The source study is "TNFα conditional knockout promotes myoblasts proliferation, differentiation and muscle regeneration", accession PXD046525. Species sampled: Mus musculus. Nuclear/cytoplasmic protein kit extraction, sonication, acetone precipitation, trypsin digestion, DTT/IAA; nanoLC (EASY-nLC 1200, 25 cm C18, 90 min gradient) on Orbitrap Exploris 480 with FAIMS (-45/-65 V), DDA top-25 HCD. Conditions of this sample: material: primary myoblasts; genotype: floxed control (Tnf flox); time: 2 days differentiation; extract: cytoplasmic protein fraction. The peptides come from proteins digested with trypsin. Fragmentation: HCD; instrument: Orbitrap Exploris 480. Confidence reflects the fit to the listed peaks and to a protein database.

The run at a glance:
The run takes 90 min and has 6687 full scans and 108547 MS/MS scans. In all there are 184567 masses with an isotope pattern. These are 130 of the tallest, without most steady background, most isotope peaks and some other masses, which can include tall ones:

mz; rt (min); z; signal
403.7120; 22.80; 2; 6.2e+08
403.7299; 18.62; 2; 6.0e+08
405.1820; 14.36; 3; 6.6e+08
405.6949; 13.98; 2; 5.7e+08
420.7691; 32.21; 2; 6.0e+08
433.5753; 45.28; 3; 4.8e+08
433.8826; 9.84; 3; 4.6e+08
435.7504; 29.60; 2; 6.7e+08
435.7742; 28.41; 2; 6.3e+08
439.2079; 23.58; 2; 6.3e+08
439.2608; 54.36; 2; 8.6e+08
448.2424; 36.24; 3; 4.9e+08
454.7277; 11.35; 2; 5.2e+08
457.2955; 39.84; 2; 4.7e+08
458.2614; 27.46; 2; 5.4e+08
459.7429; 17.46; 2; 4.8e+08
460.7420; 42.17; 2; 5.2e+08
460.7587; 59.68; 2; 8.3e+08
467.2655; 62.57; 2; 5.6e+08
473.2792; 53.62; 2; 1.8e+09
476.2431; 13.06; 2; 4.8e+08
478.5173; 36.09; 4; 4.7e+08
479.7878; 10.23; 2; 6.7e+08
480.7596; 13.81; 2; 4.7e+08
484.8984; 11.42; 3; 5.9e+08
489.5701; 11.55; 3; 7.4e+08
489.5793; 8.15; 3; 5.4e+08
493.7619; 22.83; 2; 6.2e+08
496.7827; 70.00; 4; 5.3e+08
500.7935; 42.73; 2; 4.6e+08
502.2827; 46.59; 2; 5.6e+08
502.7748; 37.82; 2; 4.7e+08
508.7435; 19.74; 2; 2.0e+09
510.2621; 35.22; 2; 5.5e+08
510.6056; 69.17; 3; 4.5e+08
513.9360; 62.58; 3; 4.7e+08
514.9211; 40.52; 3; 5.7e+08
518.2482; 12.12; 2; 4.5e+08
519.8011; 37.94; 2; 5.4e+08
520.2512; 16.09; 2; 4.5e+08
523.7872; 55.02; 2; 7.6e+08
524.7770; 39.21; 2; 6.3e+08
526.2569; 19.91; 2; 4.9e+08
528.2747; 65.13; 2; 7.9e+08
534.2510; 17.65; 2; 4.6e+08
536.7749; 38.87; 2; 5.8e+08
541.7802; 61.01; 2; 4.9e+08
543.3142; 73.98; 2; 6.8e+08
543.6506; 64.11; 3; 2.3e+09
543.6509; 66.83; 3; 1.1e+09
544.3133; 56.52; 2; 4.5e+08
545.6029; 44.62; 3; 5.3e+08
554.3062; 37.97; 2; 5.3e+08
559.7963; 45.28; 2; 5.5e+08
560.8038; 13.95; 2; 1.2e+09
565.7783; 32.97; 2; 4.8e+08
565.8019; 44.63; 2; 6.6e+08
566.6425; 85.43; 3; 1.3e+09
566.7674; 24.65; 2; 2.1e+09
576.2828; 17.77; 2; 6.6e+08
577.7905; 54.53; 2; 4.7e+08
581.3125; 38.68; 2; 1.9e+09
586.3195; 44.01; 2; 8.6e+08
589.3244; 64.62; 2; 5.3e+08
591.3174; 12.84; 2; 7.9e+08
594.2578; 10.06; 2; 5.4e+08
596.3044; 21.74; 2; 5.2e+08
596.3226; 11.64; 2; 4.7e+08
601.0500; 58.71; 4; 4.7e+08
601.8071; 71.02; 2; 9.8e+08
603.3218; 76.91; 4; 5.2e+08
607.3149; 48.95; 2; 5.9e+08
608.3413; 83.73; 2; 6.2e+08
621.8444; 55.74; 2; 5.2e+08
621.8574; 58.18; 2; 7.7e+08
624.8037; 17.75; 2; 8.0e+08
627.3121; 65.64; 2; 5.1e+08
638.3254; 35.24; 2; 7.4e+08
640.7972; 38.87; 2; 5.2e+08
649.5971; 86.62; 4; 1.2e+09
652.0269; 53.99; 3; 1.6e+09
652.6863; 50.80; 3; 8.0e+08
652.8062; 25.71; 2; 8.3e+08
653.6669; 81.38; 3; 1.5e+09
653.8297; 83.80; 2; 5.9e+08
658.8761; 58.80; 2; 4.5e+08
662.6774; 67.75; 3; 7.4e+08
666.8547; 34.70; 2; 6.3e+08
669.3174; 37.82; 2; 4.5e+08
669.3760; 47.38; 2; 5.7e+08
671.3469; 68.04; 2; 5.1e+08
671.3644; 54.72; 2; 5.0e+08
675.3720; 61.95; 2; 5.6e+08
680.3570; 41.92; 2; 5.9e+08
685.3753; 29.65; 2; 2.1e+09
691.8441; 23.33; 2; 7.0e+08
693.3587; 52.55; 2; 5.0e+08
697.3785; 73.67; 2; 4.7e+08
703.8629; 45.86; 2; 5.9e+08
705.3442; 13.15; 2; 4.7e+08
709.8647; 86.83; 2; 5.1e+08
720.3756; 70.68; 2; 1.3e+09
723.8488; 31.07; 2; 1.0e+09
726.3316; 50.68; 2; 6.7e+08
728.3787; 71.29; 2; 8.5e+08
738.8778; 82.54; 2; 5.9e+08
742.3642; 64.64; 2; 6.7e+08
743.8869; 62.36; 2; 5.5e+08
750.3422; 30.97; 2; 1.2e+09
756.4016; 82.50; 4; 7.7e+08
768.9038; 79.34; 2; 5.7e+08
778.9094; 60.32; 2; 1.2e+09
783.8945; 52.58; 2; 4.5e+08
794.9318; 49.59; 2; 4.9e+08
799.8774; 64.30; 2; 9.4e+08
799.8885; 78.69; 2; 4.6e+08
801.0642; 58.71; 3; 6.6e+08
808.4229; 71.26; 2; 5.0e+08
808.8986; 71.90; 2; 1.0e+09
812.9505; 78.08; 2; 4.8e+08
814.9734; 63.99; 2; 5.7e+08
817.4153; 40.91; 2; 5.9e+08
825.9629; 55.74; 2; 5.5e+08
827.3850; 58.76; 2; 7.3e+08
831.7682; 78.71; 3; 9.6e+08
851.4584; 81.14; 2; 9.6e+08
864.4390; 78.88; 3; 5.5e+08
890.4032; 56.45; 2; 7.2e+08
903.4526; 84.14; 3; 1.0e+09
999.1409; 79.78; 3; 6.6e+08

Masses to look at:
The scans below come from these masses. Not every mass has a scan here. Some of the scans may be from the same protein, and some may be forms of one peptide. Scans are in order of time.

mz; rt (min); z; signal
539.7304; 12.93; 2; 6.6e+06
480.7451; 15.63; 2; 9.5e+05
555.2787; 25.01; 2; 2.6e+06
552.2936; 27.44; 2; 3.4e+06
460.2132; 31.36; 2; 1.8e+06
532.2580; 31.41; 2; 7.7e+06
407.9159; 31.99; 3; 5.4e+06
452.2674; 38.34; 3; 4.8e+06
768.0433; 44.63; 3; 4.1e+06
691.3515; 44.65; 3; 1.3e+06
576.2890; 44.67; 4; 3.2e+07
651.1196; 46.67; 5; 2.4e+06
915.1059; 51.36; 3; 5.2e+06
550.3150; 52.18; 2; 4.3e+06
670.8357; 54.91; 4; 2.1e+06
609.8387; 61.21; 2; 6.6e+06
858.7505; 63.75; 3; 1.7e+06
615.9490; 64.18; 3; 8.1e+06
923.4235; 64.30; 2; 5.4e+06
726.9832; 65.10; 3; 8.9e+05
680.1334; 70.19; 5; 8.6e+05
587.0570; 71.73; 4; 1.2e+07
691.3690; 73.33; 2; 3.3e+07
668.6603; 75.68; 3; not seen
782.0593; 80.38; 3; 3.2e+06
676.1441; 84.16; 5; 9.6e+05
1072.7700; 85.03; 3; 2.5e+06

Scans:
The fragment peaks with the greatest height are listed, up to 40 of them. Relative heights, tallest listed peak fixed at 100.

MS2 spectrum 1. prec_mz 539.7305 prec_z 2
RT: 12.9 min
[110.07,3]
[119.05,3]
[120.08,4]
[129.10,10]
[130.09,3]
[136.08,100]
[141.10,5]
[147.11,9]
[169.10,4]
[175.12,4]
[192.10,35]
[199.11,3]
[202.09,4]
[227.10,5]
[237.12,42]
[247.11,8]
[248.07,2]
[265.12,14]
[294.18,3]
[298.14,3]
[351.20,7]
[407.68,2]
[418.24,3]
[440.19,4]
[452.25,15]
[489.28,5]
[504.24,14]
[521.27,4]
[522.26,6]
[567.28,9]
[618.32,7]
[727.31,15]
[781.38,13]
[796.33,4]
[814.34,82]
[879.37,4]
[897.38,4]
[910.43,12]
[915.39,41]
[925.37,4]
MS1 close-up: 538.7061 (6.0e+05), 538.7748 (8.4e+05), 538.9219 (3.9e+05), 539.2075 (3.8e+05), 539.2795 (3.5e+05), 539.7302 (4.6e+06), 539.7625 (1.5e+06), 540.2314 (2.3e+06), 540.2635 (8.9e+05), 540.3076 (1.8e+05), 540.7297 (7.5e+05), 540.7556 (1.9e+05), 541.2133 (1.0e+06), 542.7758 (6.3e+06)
Ranked matches: {"YTSC[+57.0215]DTGFK": 0.99}
Peak labels: 147.11 [y1], 294.18 [y2], 351.20 [y3], 452.25 [y4], 567.28 [y5], 727.31 [y6], 814.34 [y7], 407.68 [y7++], 915.39 [y8], 265.12 [b2], 129.10 [y1-H2O], 130.09 [y1-NH3], 796.33 [y7-H2O], 897.38 [y8-H2O], 247.11 [b2-H2O], 237.12 [a2], 248.07 [internal SC[+57.0215]], 120.08 [immonium F], 136.08 [immonium Y]

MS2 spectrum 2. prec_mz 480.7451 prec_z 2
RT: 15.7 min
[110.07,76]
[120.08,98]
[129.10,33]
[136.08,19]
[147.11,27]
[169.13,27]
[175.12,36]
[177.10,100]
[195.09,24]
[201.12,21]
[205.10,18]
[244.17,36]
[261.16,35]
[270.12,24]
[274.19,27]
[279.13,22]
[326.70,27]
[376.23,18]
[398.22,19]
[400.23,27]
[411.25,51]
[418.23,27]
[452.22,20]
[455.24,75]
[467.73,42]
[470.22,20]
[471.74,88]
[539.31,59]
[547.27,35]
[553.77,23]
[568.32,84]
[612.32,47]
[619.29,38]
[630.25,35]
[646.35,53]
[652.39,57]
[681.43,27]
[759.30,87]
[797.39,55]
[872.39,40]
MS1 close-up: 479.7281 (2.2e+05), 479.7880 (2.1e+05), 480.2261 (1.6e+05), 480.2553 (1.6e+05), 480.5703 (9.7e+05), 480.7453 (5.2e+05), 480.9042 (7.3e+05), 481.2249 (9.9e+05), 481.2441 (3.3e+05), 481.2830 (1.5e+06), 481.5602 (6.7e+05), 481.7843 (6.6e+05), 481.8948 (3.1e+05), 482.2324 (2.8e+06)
Ranked matches: {"QWVESSPK": 0.99}
Peak labels: 147.11 [y1], 244.17 [y2], 418.23 [y4], 547.27 [y5], 646.35 [y6], 129.10 [y1-H2O], 471.74 [p-H2O++]

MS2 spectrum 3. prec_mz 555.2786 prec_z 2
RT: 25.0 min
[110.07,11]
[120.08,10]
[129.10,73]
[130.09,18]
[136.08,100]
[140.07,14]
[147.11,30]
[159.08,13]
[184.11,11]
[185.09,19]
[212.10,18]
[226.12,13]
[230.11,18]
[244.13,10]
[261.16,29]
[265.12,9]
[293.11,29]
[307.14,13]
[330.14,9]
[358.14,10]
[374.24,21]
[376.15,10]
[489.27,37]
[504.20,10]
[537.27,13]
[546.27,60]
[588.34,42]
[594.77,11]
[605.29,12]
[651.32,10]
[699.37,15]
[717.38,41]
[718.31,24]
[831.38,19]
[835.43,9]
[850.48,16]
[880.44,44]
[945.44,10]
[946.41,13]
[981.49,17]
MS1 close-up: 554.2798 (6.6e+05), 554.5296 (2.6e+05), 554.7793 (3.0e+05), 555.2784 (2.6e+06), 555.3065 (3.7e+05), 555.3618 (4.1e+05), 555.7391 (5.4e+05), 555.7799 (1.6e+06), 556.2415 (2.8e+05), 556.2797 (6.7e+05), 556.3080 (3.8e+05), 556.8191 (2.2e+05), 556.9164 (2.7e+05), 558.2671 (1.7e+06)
Ranked matches: {"QTYEVDLNK": 0.99}
Peak labels: 147.11 [y1], 261.16 [y2], 374.24 [y3], 489.27 [y4], 588.34 [y5], 717.38 [y6], 880.44 [y7], 981.49 [y8], 230.11 [b2], 129.10 [y1-H2O], 130.09 [y1-NH3], 244.13 [y2-NH3], 699.37 [y6-H2O], 212.10 [b2-H2O], 376.15 [b3-NH3], 718.31 [b6-H2O], 831.38 [b7-H2O], 946.41 [b8-NH3], 546.27 [p-H2O++], 265.12 [internal TY], 293.11 [internal YE], 136.08 [immonium Y]

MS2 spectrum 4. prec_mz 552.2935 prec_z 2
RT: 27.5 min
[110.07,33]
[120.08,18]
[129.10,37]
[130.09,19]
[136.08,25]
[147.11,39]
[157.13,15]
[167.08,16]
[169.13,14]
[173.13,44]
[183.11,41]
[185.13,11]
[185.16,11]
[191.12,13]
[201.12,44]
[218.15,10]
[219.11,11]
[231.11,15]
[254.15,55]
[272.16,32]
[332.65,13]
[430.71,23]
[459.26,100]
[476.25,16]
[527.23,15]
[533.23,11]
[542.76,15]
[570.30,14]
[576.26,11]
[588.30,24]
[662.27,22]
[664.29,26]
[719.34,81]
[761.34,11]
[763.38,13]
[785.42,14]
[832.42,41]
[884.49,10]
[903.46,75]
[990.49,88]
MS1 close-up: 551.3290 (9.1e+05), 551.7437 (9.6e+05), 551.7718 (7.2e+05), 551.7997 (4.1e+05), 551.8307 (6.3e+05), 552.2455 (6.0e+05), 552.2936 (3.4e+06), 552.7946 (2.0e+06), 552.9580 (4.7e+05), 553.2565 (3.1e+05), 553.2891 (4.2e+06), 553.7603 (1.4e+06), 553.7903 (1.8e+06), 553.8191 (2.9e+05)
Ranked matches: {"ISALMEPSQK": 0.99}
Peak labels: 147.11 [y1], 459.26 [y4], 588.30 [y5], 719.34 [y6], 832.42 [y7], 903.46 [y8], 990.49 [y9], 201.12 [b2], 272.16 [b3], 129.10 [y1-H2O], 130.09 [y1-NH3], 183.11 [b2-H2O], 254.15 [b3-H2O], 173.13 [a2], 157.13 [internal AL-CO], 185.13 [internal AL]

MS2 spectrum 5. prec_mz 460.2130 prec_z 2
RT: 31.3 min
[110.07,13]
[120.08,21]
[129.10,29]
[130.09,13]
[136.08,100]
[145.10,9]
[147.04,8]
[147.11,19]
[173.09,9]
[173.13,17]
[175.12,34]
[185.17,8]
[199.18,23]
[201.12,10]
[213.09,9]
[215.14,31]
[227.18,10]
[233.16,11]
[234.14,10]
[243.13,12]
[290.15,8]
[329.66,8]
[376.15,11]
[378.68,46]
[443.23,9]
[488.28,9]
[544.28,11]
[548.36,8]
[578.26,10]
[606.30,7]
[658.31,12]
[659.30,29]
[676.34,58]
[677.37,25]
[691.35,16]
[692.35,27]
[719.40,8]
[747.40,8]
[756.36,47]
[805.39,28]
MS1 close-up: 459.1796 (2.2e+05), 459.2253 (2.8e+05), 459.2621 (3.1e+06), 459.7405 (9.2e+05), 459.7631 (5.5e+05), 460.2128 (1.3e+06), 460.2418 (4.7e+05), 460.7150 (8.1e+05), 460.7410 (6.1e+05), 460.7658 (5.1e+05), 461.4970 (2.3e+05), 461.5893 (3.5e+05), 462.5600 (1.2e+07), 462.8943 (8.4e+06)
Ranked matches: {"YPDYFSK": 0.99}
Peak labels: 147.11 [y1], 234.14 [y2], 544.28 [y4], 659.30 [y5], 756.36 [y6], 378.68 [y6++], 376.15 [b3], 129.10 [y1-H2O], 130.09 [y1-NH3], 120.08 [immonium F], 136.08 [immonium Y]

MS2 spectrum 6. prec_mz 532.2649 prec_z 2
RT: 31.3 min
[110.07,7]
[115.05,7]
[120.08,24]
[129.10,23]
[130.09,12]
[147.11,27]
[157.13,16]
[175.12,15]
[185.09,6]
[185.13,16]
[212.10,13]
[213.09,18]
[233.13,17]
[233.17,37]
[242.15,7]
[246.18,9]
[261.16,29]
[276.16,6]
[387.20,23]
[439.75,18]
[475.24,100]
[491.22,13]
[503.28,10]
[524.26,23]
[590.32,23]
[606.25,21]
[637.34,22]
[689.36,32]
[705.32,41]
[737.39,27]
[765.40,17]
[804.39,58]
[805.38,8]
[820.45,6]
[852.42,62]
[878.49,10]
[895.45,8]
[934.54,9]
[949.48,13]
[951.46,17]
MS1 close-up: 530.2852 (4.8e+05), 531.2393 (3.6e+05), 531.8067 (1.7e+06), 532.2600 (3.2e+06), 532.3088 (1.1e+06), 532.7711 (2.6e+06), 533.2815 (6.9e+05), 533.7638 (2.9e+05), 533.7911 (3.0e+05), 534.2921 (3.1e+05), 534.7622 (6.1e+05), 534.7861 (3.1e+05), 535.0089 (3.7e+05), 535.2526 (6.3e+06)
Ranked matches: {"GGPYWQEVK": 0.99}
Peak labels: 147.11 [y1], 246.18 [y2], 503.28 [y4], 689.36 [y5], 852.42 [y6], 949.48 [y7], 475.24 [y7++], 115.05 [b2], 212.10 [b3], 129.10 [y1-H2O], 130.09 [y1-NH3]
Further peaks fit a co-eluting peptide: LALQLHPDR [z=2] - 175.12 [y1], 185.13 [b2], 387.20 [y3], 524.26 [y4], 637.34 [y5], 765.40 [y6], 878.49 [y7]

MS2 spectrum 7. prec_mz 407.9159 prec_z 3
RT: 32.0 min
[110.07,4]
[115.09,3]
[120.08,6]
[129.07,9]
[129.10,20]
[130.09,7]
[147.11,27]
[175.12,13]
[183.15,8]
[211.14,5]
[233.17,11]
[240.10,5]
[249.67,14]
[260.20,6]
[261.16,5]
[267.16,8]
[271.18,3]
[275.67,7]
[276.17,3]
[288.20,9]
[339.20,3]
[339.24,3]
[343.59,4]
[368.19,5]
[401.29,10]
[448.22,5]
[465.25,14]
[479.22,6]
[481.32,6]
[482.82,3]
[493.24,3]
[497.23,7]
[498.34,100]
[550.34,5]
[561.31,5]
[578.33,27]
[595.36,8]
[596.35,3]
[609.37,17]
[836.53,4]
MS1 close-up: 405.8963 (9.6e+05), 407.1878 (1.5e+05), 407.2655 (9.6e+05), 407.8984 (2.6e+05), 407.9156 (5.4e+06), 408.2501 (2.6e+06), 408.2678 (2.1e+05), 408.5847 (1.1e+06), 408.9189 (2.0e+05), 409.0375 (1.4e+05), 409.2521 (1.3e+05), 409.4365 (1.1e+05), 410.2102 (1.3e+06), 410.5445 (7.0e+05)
Ranked matches: {"EQKPLQPLLR": 0.99}
Peak labels: 175.12 [y1], 288.20 [y2], 401.29 [y3], 498.34 [y4], 249.67 [y4++], 482.82 [y8++], 271.18 [y2-NH3], 481.32 [y4-NH3], 609.37 [y5-NH3], 240.10 [b2-H2O], 368.19 [b3-H2O], 465.25 [b4-H2O], 578.33 [b5-H2O], 183.15 [internal PL-CO], 211.14 [internal PL], 339.20 [internal PLQ], 339.24 [internal KPL]

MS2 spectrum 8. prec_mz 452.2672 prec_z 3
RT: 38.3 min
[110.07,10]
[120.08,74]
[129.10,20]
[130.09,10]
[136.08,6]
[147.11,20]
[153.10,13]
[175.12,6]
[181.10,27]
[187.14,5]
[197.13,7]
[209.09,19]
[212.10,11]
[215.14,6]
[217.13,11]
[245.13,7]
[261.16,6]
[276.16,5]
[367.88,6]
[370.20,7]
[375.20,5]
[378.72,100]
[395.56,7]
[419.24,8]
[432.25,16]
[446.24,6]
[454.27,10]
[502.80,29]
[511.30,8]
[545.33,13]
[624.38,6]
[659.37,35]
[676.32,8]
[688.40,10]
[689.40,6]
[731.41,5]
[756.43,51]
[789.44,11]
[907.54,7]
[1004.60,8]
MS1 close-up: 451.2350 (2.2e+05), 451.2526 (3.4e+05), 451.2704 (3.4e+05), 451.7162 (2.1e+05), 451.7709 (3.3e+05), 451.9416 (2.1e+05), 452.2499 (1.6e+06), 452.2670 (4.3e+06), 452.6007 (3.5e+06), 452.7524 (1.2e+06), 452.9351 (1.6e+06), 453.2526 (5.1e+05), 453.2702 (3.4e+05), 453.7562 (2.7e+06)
Ranked matches: {"VAT[-18.0106]PPPSVLHLNK": 0.30, "something else": 0.70}
Peak labels: 147.11 [y1], 261.16 [y2], 511.30 [y4], 624.38 [y5], 907.54 [y8], 454.27 [y8++], 1004.60 [y9], 502.80 [y9++], 367.88 [y10+++], 395.56 [y11+++], 419.24 [y12+++], 731.41 [b8], 129.10 [y1-H2O], 130.09 [y1-NH3], 153.10 [b2-H2O], 375.20 [internal T[-18.0106]PPP], 110.07 [immonium H]

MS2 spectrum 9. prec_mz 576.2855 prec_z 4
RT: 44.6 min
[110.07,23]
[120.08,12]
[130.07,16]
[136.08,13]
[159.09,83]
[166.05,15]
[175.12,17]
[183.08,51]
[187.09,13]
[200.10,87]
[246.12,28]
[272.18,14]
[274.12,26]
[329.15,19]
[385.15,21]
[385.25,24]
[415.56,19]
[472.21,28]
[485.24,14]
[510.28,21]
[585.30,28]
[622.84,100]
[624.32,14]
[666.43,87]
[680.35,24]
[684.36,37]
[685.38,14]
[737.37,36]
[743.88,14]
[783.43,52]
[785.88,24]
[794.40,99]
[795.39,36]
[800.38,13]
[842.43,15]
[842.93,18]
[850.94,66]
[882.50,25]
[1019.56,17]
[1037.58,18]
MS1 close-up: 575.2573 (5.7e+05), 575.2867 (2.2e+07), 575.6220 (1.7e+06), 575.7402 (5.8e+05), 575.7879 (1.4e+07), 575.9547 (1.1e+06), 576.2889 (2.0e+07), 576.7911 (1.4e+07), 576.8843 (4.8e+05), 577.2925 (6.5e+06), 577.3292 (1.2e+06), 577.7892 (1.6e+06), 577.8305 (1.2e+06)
Ranked matches: {"AQESWLNNDPQHVVVIHC[+57.0215]R": 0.99}
Peak labels: 175.12 [y1], 472.21 [y3], 585.30 [y4], 684.36 [y5], 783.43 [y6], 882.50 [y7], 1019.56 [y8], 510.28 [y8++], 622.84 [y10++], 415.56 [y10+++], 680.35 [y11++], 737.37 [y12++], 794.40 [y13++], 850.94 [y14++], 200.10 [b2], 329.15 [b3], 785.88 [y13-NH3++], 842.43 [y14-NH3++], 183.08 [b2-NH3], 246.12 [internal SW-CO], 274.12 [internal SW], 110.07 [immonium H], 159.09 [immonium W], 842.93 [y14-NH3++ isotope]

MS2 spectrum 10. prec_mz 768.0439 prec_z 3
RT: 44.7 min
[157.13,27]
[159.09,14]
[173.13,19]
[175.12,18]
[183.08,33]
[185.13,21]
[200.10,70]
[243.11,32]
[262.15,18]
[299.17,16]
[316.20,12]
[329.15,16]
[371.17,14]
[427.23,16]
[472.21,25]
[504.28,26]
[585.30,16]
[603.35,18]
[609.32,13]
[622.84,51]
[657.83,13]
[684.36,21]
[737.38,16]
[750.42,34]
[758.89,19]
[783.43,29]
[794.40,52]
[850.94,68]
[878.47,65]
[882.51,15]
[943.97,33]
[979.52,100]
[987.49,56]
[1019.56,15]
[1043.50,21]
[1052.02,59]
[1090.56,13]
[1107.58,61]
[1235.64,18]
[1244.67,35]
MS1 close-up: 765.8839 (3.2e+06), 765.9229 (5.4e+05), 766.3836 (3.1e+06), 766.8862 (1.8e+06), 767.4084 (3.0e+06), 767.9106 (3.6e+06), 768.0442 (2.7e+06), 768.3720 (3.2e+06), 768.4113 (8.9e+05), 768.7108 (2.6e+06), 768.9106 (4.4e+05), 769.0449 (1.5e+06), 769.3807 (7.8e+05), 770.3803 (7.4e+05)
The same neutral mass as scan 9, in a different charge state and at about the same time. The peaks in common include that scan's y5, y6, y7, y8, y10++, y12++, y13++ and y14++.
Ranked matches: {"AQESWLNNDPQHVVVIHC[+57.0215]R": 0.99}
Peak labels: 175.12 [y1], 472.21 [y3], 585.30 [y4], 684.36 [y5], 783.43 [y6], 882.51 [y7], 1019.56 [y8], 1244.67 [y10], 622.84 [y10++], 737.38 [y12++], 794.40 [y13++], 850.94 [y14++], 943.97 [y15++], 987.49 [y16++], 1052.02 [y17++], 200.10 [b2], 329.15 [b3], 1043.50 [y17-NH3++], 183.08 [b2-NH3], 159.09 [immonium W]
Further peaks fit a co-eluting peptide: AINQQTGAFVEISR [z=2] - 185.13 [b2], 262.15 [y2], 299.17 [b3], 427.23 [b4], 504.28 [y4], 603.35 [y5], 878.47 [y8], 979.52 [y9], 1107.58 [y10], 1235.64 [y11]

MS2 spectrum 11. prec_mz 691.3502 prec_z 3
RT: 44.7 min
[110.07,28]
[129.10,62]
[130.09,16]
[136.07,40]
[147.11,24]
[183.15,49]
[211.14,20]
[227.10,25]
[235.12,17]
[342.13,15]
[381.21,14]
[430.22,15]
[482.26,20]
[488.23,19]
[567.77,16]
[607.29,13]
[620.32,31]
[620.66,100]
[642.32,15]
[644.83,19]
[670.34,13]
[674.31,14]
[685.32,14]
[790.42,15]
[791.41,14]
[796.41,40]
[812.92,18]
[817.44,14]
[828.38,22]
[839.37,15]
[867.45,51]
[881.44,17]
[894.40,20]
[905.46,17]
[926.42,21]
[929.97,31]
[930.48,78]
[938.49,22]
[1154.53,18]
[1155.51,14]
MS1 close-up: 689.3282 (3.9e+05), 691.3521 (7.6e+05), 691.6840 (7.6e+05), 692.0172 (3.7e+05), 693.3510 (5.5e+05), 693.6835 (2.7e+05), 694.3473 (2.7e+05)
Ranked matches: {"KLSIGQYDNDAASQVTFSK": 0.90}
Peak labels: 147.11 [y1], 381.21 [y3], 482.26 [y4], 796.41 [y7], 867.45 [y8], 938.49 [y9], 905.46 [b8], 567.77 [b10++], 129.10 [y1-H2O], 130.09 [y1-NH3], 136.07 [immonium Y]

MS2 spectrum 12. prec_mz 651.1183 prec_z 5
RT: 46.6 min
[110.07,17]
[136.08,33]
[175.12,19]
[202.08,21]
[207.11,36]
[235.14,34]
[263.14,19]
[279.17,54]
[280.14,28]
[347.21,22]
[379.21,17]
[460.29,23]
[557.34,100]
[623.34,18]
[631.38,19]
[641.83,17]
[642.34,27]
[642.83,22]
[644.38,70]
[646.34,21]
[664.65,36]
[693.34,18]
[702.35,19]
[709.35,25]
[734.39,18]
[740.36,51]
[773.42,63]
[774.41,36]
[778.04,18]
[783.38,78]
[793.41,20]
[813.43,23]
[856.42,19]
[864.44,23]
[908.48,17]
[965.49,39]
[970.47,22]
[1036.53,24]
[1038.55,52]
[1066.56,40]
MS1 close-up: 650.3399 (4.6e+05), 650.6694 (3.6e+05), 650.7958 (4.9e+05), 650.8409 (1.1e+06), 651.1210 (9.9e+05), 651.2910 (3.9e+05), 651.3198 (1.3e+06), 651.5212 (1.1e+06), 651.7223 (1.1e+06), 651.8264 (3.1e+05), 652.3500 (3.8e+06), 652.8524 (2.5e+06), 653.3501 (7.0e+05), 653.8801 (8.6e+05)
Ranked matches: {"AAHVLMPHESTVEHTHVDINEMESPLATR": 0.99}
Peak labels: 175.12 [y1], 347.21 [y3], 460.29 [y4], 557.34 [y5], 279.17 [y5++], 644.38 [y6], 773.42 [y7], 693.34 [y18+++], 280.14 [b3], 379.21 [b4], 623.34 [b6], 664.65 [b18+++], 702.35 [b19+++], 740.36 [b20+++], 783.38 [b21+++], 110.07 [immonium H]

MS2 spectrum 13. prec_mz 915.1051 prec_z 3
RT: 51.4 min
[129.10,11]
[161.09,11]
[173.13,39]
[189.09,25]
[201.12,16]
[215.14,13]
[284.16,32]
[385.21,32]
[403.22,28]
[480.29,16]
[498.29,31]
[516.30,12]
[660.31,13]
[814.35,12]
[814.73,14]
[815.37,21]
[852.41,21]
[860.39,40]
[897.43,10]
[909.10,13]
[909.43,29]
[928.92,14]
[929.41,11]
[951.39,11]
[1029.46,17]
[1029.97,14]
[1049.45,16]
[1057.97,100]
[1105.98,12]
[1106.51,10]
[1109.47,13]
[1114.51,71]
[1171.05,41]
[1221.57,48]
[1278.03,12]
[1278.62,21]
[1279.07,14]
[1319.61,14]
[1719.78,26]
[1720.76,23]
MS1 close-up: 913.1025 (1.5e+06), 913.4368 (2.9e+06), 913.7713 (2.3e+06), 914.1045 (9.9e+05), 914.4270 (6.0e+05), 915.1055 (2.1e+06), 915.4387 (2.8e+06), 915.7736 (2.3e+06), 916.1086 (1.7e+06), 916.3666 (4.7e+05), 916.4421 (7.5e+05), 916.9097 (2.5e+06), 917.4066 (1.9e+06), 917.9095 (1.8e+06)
Ranked matches: {"STLTLLGNSHPSESPLGTHEFC[+57.0215]SSGK": 0.90}
Peak labels: 814.35 [y7], 951.39 [y8], 1109.47 [y10], 1319.61 [y12], 660.31 [y12++], 1719.78 [y16], 860.39 [y16++], 928.92 [y17++], 1029.46 [y19++], 1057.97 [y20++], 1114.51 [y21++], 1171.05 [y22++], 1221.57 [y23++], 852.41 [y24+++], 189.09 [b2], 403.22 [b4], 516.30 [b5], 129.10 [y1-H2O], 1049.45 [y20-NH3++], 1105.98 [y21-NH3++], 284.16 [b3-H2O], 385.21 [b4-H2O], 498.29 [b5-H2O], 161.09 [a2], 909.10 [p-H2O+++], 909.43 [p-NH3+++], 215.14 [internal TL]

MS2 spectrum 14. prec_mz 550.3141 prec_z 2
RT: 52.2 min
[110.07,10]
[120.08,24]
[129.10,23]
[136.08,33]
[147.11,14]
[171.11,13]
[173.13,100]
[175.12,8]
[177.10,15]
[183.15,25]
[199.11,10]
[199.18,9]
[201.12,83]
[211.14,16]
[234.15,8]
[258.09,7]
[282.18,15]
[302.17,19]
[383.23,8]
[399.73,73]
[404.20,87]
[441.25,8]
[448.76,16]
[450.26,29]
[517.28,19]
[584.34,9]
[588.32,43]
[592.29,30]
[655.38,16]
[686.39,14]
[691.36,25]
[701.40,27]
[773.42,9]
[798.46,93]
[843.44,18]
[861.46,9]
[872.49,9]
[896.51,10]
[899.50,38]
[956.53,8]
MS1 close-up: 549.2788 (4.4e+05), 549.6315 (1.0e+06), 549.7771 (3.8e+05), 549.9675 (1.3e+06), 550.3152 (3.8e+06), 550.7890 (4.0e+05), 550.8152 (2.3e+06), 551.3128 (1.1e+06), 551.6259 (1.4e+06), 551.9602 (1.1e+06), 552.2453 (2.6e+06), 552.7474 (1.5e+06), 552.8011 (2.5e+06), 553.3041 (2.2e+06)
Ranked matches: {"SITPLALPC[+57.0215]K": 0.99}
Peak labels: 147.11 [y1], 404.20 [y3], 517.28 [y4], 588.32 [y5], 701.40 [y6], 798.46 [y7], 399.73 [y7++], 899.50 [y8], 450.26 [y8++], 201.12 [b2], 302.17 [b3], 129.10 [y1-H2O], 441.25 [y8-H2O++], 173.13 [a2], 171.11 [internal TP-CO], 183.15 [internal PL-CO], 199.11 [internal TP], 211.14 [internal PL], 258.09 [internal PC[+57.0215]], 282.18 [internal PLA], 383.23 [internal TPLA]

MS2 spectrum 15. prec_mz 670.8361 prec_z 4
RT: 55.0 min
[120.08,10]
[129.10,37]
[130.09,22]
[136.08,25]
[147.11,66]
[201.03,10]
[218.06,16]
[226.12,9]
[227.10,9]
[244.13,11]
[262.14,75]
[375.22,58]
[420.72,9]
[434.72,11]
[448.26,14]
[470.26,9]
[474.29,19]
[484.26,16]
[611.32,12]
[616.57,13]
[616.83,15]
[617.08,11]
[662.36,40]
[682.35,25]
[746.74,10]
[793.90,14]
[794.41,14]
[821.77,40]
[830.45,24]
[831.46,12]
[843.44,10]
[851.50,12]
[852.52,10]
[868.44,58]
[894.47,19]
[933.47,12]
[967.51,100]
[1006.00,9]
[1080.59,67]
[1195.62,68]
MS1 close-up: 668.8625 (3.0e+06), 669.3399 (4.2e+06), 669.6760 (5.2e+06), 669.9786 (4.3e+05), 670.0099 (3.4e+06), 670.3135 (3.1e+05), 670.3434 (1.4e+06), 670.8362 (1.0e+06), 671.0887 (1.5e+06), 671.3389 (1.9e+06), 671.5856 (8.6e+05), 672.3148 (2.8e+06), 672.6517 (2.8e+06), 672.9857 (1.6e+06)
Ranked matches: {"GC[+57.0215]PEIISHTVGMSESPVGPKPTMLR": 0.60, "C[+57.0215]GEIREQYGIQRVEAMFHTLDK": 0.15, "something else": 0.25}
The fragments do not clearly separate these candidates.
Peak labels (best match): 793.90 [y15++], 843.44 [y16++], 1006.00 [y19++], 821.77 [y23+++], 218.06 [b2]

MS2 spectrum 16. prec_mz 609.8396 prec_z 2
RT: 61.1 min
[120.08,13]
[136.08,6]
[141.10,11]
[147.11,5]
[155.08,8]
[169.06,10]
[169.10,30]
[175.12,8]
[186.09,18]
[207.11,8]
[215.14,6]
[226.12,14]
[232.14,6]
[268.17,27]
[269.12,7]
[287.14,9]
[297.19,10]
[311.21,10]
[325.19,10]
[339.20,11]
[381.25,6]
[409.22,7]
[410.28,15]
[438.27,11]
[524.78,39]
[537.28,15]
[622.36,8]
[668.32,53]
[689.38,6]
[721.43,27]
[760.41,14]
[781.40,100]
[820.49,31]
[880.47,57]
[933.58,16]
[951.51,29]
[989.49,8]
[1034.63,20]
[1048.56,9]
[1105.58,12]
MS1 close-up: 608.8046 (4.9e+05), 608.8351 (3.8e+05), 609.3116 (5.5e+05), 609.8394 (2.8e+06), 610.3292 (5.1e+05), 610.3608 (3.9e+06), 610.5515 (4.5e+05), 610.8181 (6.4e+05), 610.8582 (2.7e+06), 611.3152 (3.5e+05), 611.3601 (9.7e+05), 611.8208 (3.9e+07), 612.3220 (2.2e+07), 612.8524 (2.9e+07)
Ranked matches: {"LGPAVLMQAYR": 0.99}
Peak labels: 175.12 [y1], 409.22 [y3], 537.28 [y4], 668.32 [y5], 781.40 [y6], 880.47 [y7], 951.51 [y8], 1048.56 [y9], 524.78 [y9++], 1105.58 [y10], 268.17 [b3], 339.20 [b4], 438.27 [b5], 311.21 [a4], 410.28 [a5], 141.10 [internal PA-CO], 155.08 [internal GP], 169.10 [internal PA], 226.12 [internal GPA], 325.19 [internal GPAV], 381.25 [internal PAVL], 136.08 [immonium Y]

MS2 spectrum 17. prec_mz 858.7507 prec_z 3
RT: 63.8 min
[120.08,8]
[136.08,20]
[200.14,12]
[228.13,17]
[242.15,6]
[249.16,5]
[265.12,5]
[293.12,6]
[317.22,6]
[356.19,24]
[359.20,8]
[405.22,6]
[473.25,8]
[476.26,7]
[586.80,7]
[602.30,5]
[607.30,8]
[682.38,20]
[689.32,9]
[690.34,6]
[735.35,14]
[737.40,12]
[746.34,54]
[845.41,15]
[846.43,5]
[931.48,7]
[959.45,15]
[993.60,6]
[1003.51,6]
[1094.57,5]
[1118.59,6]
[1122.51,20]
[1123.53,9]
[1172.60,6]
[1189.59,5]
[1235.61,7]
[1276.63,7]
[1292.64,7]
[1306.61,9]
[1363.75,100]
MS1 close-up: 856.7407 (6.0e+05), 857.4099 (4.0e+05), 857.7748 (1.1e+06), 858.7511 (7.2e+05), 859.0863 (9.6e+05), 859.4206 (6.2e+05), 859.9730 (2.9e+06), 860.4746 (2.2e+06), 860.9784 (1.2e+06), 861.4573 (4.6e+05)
Ranked matches: {"LYQAMQPVYTSGIYNVGSENPSR": 0.99}
Peak labels: 359.20 [y3], 473.25 [y4], 602.30 [y5], 689.32 [y6], 746.34 [y7], 845.41 [y8], 959.45 [y9], 1122.51 [y10], 1235.61 [y11], 1292.64 [y12], 690.34 [y13++], 405.22 [b3], 476.26 [b4], 607.30 [b5], 735.35 [b6], 931.48 [b8], 249.16 [a2], 265.12 [internal YT], 136.08 [immonium Y]

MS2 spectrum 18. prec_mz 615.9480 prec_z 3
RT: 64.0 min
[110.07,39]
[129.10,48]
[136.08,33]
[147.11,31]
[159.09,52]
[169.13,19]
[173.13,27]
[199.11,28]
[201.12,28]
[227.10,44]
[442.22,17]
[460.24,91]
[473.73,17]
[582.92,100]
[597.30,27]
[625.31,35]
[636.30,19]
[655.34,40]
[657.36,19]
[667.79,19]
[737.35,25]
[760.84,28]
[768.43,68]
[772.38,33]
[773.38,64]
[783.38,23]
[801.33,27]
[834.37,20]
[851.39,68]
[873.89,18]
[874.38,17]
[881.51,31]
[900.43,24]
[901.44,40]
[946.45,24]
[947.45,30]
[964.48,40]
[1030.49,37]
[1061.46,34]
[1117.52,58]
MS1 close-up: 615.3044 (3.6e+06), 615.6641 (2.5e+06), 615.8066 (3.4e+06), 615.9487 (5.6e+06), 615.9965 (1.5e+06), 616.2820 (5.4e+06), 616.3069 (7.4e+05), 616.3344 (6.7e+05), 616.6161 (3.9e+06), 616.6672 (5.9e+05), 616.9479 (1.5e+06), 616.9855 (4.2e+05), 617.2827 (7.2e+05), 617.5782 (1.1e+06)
Ranked matches: {"VPEWC[+57.0215]LDYWHPSEK": 0.99}
Peak labels: 147.11 [y1], 460.24 [y4], 597.30 [y5], 783.38 [y6], 946.45 [y7], 473.73 [y7++], 1061.46 [y8], 667.79 [y10++], 760.84 [y11++], 873.89 [y13++], 582.92 [y13+++], 129.10 [y1-H2O], 169.13 [a2], 801.33 [internal PEWC[+57.0215]LD], 110.07 [immonium H], 136.08 [immonium Y], 159.09 [immonium W]
Further peaks fit a co-eluting peptide: DLKPSNLLLNTTC[+57.0215]DLK [z=3] - 655.34 [b6], 737.35 [y6], 768.43 [b7], 851.39 [y7], 881.51 [b8], 964.48 [y8]

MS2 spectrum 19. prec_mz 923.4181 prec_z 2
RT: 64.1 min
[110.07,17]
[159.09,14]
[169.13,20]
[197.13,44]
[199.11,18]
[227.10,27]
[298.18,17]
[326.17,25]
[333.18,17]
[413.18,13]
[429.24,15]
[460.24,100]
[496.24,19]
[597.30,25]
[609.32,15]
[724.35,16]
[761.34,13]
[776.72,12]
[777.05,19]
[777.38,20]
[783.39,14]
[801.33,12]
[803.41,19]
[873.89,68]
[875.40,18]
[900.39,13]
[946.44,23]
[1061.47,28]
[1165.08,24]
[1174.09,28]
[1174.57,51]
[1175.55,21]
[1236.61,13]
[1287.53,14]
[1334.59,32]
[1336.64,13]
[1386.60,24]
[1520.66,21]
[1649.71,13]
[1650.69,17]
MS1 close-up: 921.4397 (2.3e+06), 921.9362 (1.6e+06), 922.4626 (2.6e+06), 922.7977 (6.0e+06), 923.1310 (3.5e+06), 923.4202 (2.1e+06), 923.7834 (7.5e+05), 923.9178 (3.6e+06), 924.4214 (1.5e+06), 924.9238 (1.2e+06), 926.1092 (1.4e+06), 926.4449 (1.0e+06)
Same neutral mass as scan 18, in a different charge state and at about the same time. Recurring here: scan 18's y4, y5, y6, y7, y8 and y13++.
Ranked matches: {"VPEWC[+57.0215]LDYWHPSEK": 0.99}
Peak labels: 460.24 [y4], 597.30 [y5], 783.39 [y6], 946.44 [y7], 1061.47 [y8], 1334.59 [y10], 1520.66 [y11], 1649.71 [y12], 873.89 [y13++], 197.13 [b2], 326.17 [b3], 900.39 [b7], 1386.60 [b10], 169.13 [a2], 298.18 [a3], 199.11 [internal PE-CO], 227.10 [internal PE], 413.18 [internal PEW], 801.33 [internal PEWC[+57.0215]LD], 110.07 [immonium H], 159.09 [immonium W]

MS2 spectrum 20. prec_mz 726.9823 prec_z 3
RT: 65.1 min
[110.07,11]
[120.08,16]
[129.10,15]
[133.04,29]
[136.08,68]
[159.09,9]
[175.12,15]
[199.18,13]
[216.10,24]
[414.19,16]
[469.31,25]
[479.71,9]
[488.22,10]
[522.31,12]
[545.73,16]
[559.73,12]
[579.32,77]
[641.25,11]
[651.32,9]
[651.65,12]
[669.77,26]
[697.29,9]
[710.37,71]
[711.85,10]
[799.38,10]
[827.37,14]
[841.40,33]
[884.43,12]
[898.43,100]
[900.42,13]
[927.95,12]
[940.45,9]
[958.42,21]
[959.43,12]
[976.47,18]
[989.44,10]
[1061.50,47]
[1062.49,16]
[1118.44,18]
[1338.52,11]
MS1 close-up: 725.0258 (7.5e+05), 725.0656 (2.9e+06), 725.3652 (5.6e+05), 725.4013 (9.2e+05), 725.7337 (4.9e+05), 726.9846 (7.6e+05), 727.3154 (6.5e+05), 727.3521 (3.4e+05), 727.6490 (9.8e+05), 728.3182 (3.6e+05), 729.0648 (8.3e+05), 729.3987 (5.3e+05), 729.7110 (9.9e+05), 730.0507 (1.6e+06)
Ranked matches: {"KVTHDMDMC[+57.0215]YGMMGSLFR": 0.99}
Peak labels: 175.12 [y1], 522.31 [y4], 579.32 [y5], 710.37 [y6], 841.40 [y7], 898.43 [y8], 1061.50 [y9], 827.37 [b7], 414.19 [b7++], 958.42 [b8], 479.71 [b8++], 1118.44 [b9], 559.73 [b9++], 641.25 [b10++], 1338.52 [b11], 669.77 [b11++], 799.38 [a7], 110.07 [immonium H], 120.08 [immonium F], 133.04 [immonium C(cam)], 136.08 [immonium Y]

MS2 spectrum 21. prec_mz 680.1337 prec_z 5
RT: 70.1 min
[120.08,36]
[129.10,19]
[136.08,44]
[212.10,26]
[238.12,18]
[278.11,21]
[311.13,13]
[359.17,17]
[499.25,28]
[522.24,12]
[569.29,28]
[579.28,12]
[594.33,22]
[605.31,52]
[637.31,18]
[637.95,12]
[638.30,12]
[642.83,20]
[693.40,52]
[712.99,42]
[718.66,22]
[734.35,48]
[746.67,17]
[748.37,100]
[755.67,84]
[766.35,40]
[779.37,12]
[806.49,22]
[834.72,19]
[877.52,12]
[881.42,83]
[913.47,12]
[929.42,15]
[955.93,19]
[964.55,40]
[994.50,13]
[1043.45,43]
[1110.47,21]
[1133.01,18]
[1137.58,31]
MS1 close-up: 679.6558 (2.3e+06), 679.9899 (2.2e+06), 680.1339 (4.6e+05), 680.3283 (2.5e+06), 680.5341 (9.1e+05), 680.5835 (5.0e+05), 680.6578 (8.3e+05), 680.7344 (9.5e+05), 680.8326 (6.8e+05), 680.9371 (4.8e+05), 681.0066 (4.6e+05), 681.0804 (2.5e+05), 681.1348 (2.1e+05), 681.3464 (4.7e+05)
Ranked matches: {"KQGSATDNVC[+57.0215]HLFAEHDPEQPASAIVNFVSK": 0.90}
Peak labels: 594.33 [y5], 693.40 [y6], 806.49 [y7], 877.52 [y8], 964.55 [y9], 955.93 [b17++], 712.99 [b19+++], 1133.01 [b20++], 755.67 [b20+++], 129.10 [y1-H2O], 120.08 [b2-H2O++], 1043.45 [b10-H2O], 522.24 [b10-H2O++]
Further peaks fit a co-eluting peptide: NHQSVAEYNIFEGMELR [z=3] - 605.31 [y5], 637.31 [b6], 734.35 [y6], 766.35 [b7], 881.42 [y7], 929.42 [b8], 994.50 [y8]

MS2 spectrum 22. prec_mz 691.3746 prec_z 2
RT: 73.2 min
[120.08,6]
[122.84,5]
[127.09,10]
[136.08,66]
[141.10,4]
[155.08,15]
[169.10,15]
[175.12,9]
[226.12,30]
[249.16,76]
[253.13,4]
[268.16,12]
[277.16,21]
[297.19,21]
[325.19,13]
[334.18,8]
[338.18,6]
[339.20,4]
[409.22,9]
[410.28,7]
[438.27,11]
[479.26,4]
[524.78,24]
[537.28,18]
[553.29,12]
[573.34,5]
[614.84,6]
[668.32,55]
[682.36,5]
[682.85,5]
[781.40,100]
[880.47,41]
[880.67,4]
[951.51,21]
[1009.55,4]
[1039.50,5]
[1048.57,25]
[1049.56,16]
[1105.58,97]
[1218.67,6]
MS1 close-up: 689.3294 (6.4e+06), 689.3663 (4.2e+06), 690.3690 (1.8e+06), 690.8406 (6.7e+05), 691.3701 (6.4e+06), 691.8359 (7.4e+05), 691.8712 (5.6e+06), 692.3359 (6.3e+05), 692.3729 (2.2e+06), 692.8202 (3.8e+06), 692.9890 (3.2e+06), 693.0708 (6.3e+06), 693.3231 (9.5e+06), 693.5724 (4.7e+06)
Against scan 16, this peptide measures about 163.07 Da heavier. Recurring here: scan 16's y4, y5, y6, y7, y8, y9, y9++ and y10.
Ranked matches: {"YLGPAVLMQAYR": 0.90}
Peak labels: 175.12 [y1], 338.18 [y2], 409.22 [y3], 537.28 [y4], 668.32 [y5], 781.40 [y6], 880.47 [y7], 951.51 [y8], 1048.57 [y9], 524.78 [y9++], 1105.58 [y10], 553.29 [y10++], 1218.67 [y11], 277.16 [b2], 334.18 [b3], 249.16 [a2], 682.36 [p-H2O++], 682.85 [p-NH3++], 127.09 [internal GP-CO], 141.10 [internal PA-CO], 155.08 [internal GP], 169.10 [internal PA], 226.12 [internal GPA], 268.16 [internal LGP], 325.19 [internal GPAV], 339.20 [internal LGPA], 136.08 [immonium Y]

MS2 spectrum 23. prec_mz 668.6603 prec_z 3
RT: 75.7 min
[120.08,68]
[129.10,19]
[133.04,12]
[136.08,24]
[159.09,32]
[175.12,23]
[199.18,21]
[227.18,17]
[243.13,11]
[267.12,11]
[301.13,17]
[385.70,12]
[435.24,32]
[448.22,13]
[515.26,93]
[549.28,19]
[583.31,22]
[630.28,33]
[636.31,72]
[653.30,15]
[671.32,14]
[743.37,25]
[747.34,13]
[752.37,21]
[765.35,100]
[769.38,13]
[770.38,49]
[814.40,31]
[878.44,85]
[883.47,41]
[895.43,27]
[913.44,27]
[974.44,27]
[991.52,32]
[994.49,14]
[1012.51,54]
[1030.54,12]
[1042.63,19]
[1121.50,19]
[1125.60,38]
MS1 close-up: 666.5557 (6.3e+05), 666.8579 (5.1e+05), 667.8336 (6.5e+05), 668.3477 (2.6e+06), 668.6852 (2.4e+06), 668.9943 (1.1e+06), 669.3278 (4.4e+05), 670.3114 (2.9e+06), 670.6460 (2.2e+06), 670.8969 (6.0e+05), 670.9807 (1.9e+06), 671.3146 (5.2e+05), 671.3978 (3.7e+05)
Ranked matches: {"HYPVSSVIFC[+57.0215]ALDPQDR": 0.99}
Peak labels: 175.12 [y1], 515.26 [y4], 630.28 [y5], 743.37 [y6], 814.40 [y7], 974.44 [y8], 1121.50 [y9], 301.13 [b2], 671.32 [b6], 770.38 [b7], 385.70 [b7++], 883.47 [b8], 1030.54 [b9], 653.30 [b6-H2O], 752.37 [b7-H2O], 120.08 [immonium F], 133.04 [immonium C(cam)], 136.08 [immonium Y]
Further peaks fit a co-eluting peptide: KDPELWGSVLLESNPYR [z=3] - 435.24 [y3], 549.28 [y4], 583.31 [b5], 636.31 [y5], 765.35 [y6], 769.38 [b6], 878.44 [y7], 913.44 [b8], 991.52 [y8], 1012.51 [b9], 1125.60 [b10]

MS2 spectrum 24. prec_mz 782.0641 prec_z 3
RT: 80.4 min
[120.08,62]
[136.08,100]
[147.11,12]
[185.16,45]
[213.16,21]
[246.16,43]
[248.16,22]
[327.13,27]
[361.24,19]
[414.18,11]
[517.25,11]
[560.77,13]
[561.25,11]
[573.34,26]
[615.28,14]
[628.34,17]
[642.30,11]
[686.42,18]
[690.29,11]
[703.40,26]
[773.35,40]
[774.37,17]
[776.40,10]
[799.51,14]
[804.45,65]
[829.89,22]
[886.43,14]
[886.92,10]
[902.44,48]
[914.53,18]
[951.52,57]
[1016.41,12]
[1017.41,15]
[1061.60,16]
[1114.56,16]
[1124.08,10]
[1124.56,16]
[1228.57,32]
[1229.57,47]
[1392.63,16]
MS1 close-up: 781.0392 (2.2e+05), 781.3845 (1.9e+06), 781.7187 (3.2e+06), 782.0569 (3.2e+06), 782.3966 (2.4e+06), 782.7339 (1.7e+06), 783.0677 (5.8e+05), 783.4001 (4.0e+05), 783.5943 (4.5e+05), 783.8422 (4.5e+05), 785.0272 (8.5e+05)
Ranked matches: {"PGSSHRPWQSYFDLILVDAR": 0.90}
Peak labels: 246.16 [y2], 573.34 [y5], 686.42 [y6], 799.51 [y7], 914.53 [y8], 1061.60 [y9], 517.25 [b9++], 560.77 [b10++], 642.30 [b11++], 773.35 [b13++], 829.89 [b14++], 886.43 [b15++], 776.40 [p-NH3+++], 185.16 [internal LV-CO], 213.16 [internal LV], 120.08 [immonium F], 136.08 [immonium Y]

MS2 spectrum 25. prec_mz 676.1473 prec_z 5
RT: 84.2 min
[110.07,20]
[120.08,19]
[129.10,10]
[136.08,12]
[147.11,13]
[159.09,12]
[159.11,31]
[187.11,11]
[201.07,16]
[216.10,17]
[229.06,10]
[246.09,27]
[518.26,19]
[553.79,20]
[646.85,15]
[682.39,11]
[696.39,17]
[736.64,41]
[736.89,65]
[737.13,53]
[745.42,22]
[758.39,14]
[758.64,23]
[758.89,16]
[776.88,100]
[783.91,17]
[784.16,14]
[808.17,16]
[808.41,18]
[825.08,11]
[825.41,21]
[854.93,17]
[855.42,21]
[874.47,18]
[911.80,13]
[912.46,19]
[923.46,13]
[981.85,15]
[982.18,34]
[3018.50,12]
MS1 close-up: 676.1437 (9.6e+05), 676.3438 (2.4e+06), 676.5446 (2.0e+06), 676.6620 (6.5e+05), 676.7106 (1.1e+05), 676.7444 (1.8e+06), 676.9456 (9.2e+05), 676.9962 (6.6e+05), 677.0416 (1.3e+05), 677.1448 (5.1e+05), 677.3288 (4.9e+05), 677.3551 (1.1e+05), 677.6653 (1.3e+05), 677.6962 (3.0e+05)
Ranked matches: {"MNTSPLFLHFVIMHGVPSFDTGGAC[+57.0215]RPFLK": 0.90}
Peak labels: 147.11 [y1], 553.79 [y10++], 776.88 [y14++], 518.26 [y14+++], 854.93 [y16++], 923.46 [y17++], 825.08 [y22+++], 911.80 [y24+++], 981.85 [y26+++], 246.09 [b2], 129.10 [y1-H2O], 874.47 [y7-NH3], 229.06 [b2-NH3], 216.10 [internal TGG], 110.07 [immonium H], 120.08 [immonium F], 825.41 [y22+++ isotope]

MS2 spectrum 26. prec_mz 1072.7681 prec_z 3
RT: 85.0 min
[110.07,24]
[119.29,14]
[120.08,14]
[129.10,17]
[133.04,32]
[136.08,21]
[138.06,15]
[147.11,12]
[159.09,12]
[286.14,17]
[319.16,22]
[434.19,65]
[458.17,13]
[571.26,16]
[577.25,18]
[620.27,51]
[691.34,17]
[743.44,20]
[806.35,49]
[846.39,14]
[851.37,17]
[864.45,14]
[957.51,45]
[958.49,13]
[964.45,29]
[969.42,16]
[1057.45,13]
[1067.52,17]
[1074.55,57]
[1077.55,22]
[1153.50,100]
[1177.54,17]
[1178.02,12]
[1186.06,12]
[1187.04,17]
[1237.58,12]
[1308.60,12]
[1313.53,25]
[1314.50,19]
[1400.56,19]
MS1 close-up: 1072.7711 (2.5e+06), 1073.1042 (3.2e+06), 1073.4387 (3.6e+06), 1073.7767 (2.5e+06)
Ranked matches: {"LDGLYEC[+57.0215]ILC[+57.0215]AC[+57.0215]C[+57.0215]STSC[+57.0215]PSYWWN[+0.9840]GDK": 0.99}
Peak labels: 147.11 [y1], 319.16 [y3], 434.19 [y4], 620.27 [y5], 806.35 [y6], 969.42 [y7], 1153.50 [y9], 577.25 [y9++], 1313.53 [y10], 1400.56 [y11], 286.14 [b3], 691.34 [b6], 851.37 [b7], 964.45 [b8], 1237.58 [b10], 1308.60 [b11], 129.10 [y1-H2O], 133.04 [immonium C(cam)], 136.08 [immonium Y], 159.09 [immonium W]

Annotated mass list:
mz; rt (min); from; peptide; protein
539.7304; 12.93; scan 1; YTSC[+57.0215]DTGFK; Nt5c2
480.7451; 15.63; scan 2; QWVESSPK; Tns3
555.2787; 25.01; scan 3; QTYEVDLNK; Sdhb
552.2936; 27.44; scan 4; ISALMEPSQK; Tns3
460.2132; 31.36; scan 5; YPDYFSK; Ndufb9
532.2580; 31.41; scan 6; GGPYWQEVK; Ndufaf1
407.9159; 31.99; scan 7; EQKPLQPLLR; Tns3
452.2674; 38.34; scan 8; VAT[-18.0106]PPPSVLHLNK (only a guess); Tns3, if the peptide is right
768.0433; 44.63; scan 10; AQESWLNNDPQHVVVIHC[+57.0215]R; Tns3
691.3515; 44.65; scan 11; KLSIGQYDNDAASQVTFSK; Tns3
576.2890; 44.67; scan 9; AQESWLNNDPQHVVVIHC[+57.0215]R; Tns3
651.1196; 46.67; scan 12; AAHVLMPHESTVEHTHVDINEMESPLATR; Nt5c2
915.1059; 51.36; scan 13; STLTLLGNSHPSESPLGTHEFC[+57.0215]SSGK; Tns3
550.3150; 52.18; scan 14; SITPLALPC[+57.0215]K; Tns3
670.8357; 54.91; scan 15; GC[+57.0215]PEIISHTVGMSESPVGPKPTMLR (uncertain); Tns3, if the peptide is right
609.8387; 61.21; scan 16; LGPAVLMQAYR; Sdhb
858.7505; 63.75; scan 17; LYQAMQPVYTSGIYNVGSENPSR; Tns3
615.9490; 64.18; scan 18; VPEWC[+57.0215]LDYWHPSEK; Ndufb9
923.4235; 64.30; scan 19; VPEWC[+57.0215]LDYWHPSEK; Ndufb9
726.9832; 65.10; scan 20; KVTHDMDMC[+57.0215]YGMMGSLFR; Nt5c2
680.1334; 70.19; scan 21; KQGSATDNVC[+57.0215]HLFAEHDPEQPASAIVNFVSK; Tns3
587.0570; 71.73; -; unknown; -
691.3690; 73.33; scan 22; YLGPAVLMQAYR; Sdhb
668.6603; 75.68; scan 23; HYPVSSVIFC[+57.0215]ALDPQDR; Tns3
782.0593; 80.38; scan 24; PGSSHRPWQSYFDLILVDAR; Nt5c2
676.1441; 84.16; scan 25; MNTSPLFLHFVIMHGVPSFDTGGAC[+57.0215]RPFLK; Tns3
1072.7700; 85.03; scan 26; LDGLYEC[+57.0215]ILC[+57.0215]AC[+57.0215]C[+57.0215]STSC[+57.0215]PSYWWN[+0.9840]GDK; Sdhb

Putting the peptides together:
- Scans 1, 12, 20 and 24: 4 peptides of Cytosolic purine 5'-nucleotidase (Nt5c2, Q3V1L4). These scans cover residues 178-186, 272-291, 425-442 and 479-507 of its 560 residues.
- Scans 2, 4, 7, 9, 10, 11, 13, 14, 17, 21, 23 and 25: 11 peptides of Tensin-3 (Tns3, Q5SSZ5). These scans cover residues 90-108, 148-157, 173-225, 559-568, 767-785, 941-974, 1263-1272, 1367-1383 and 1401-1431 of its 1440 residues. Scans 8 and 15 may belong here too.
- Scans 3, 16, 22 and 26: 4 peptides of Succinate dehydrogenase [ubiquinone] iron-sulfur subunit, mitochondrial (Sdhb, Q9CQA3). These scans cover residues 61-69 and 182-219 of its 282 residues.
- Scans 5, 18 and 19: 2 peptides of NADH dehydrogenase [ubiquinone] 1 beta subcomplex subunit 9 (Ndufb9, Q9CQJ8). These scans cover residues 99-112 and 115-121 of its 179 residues.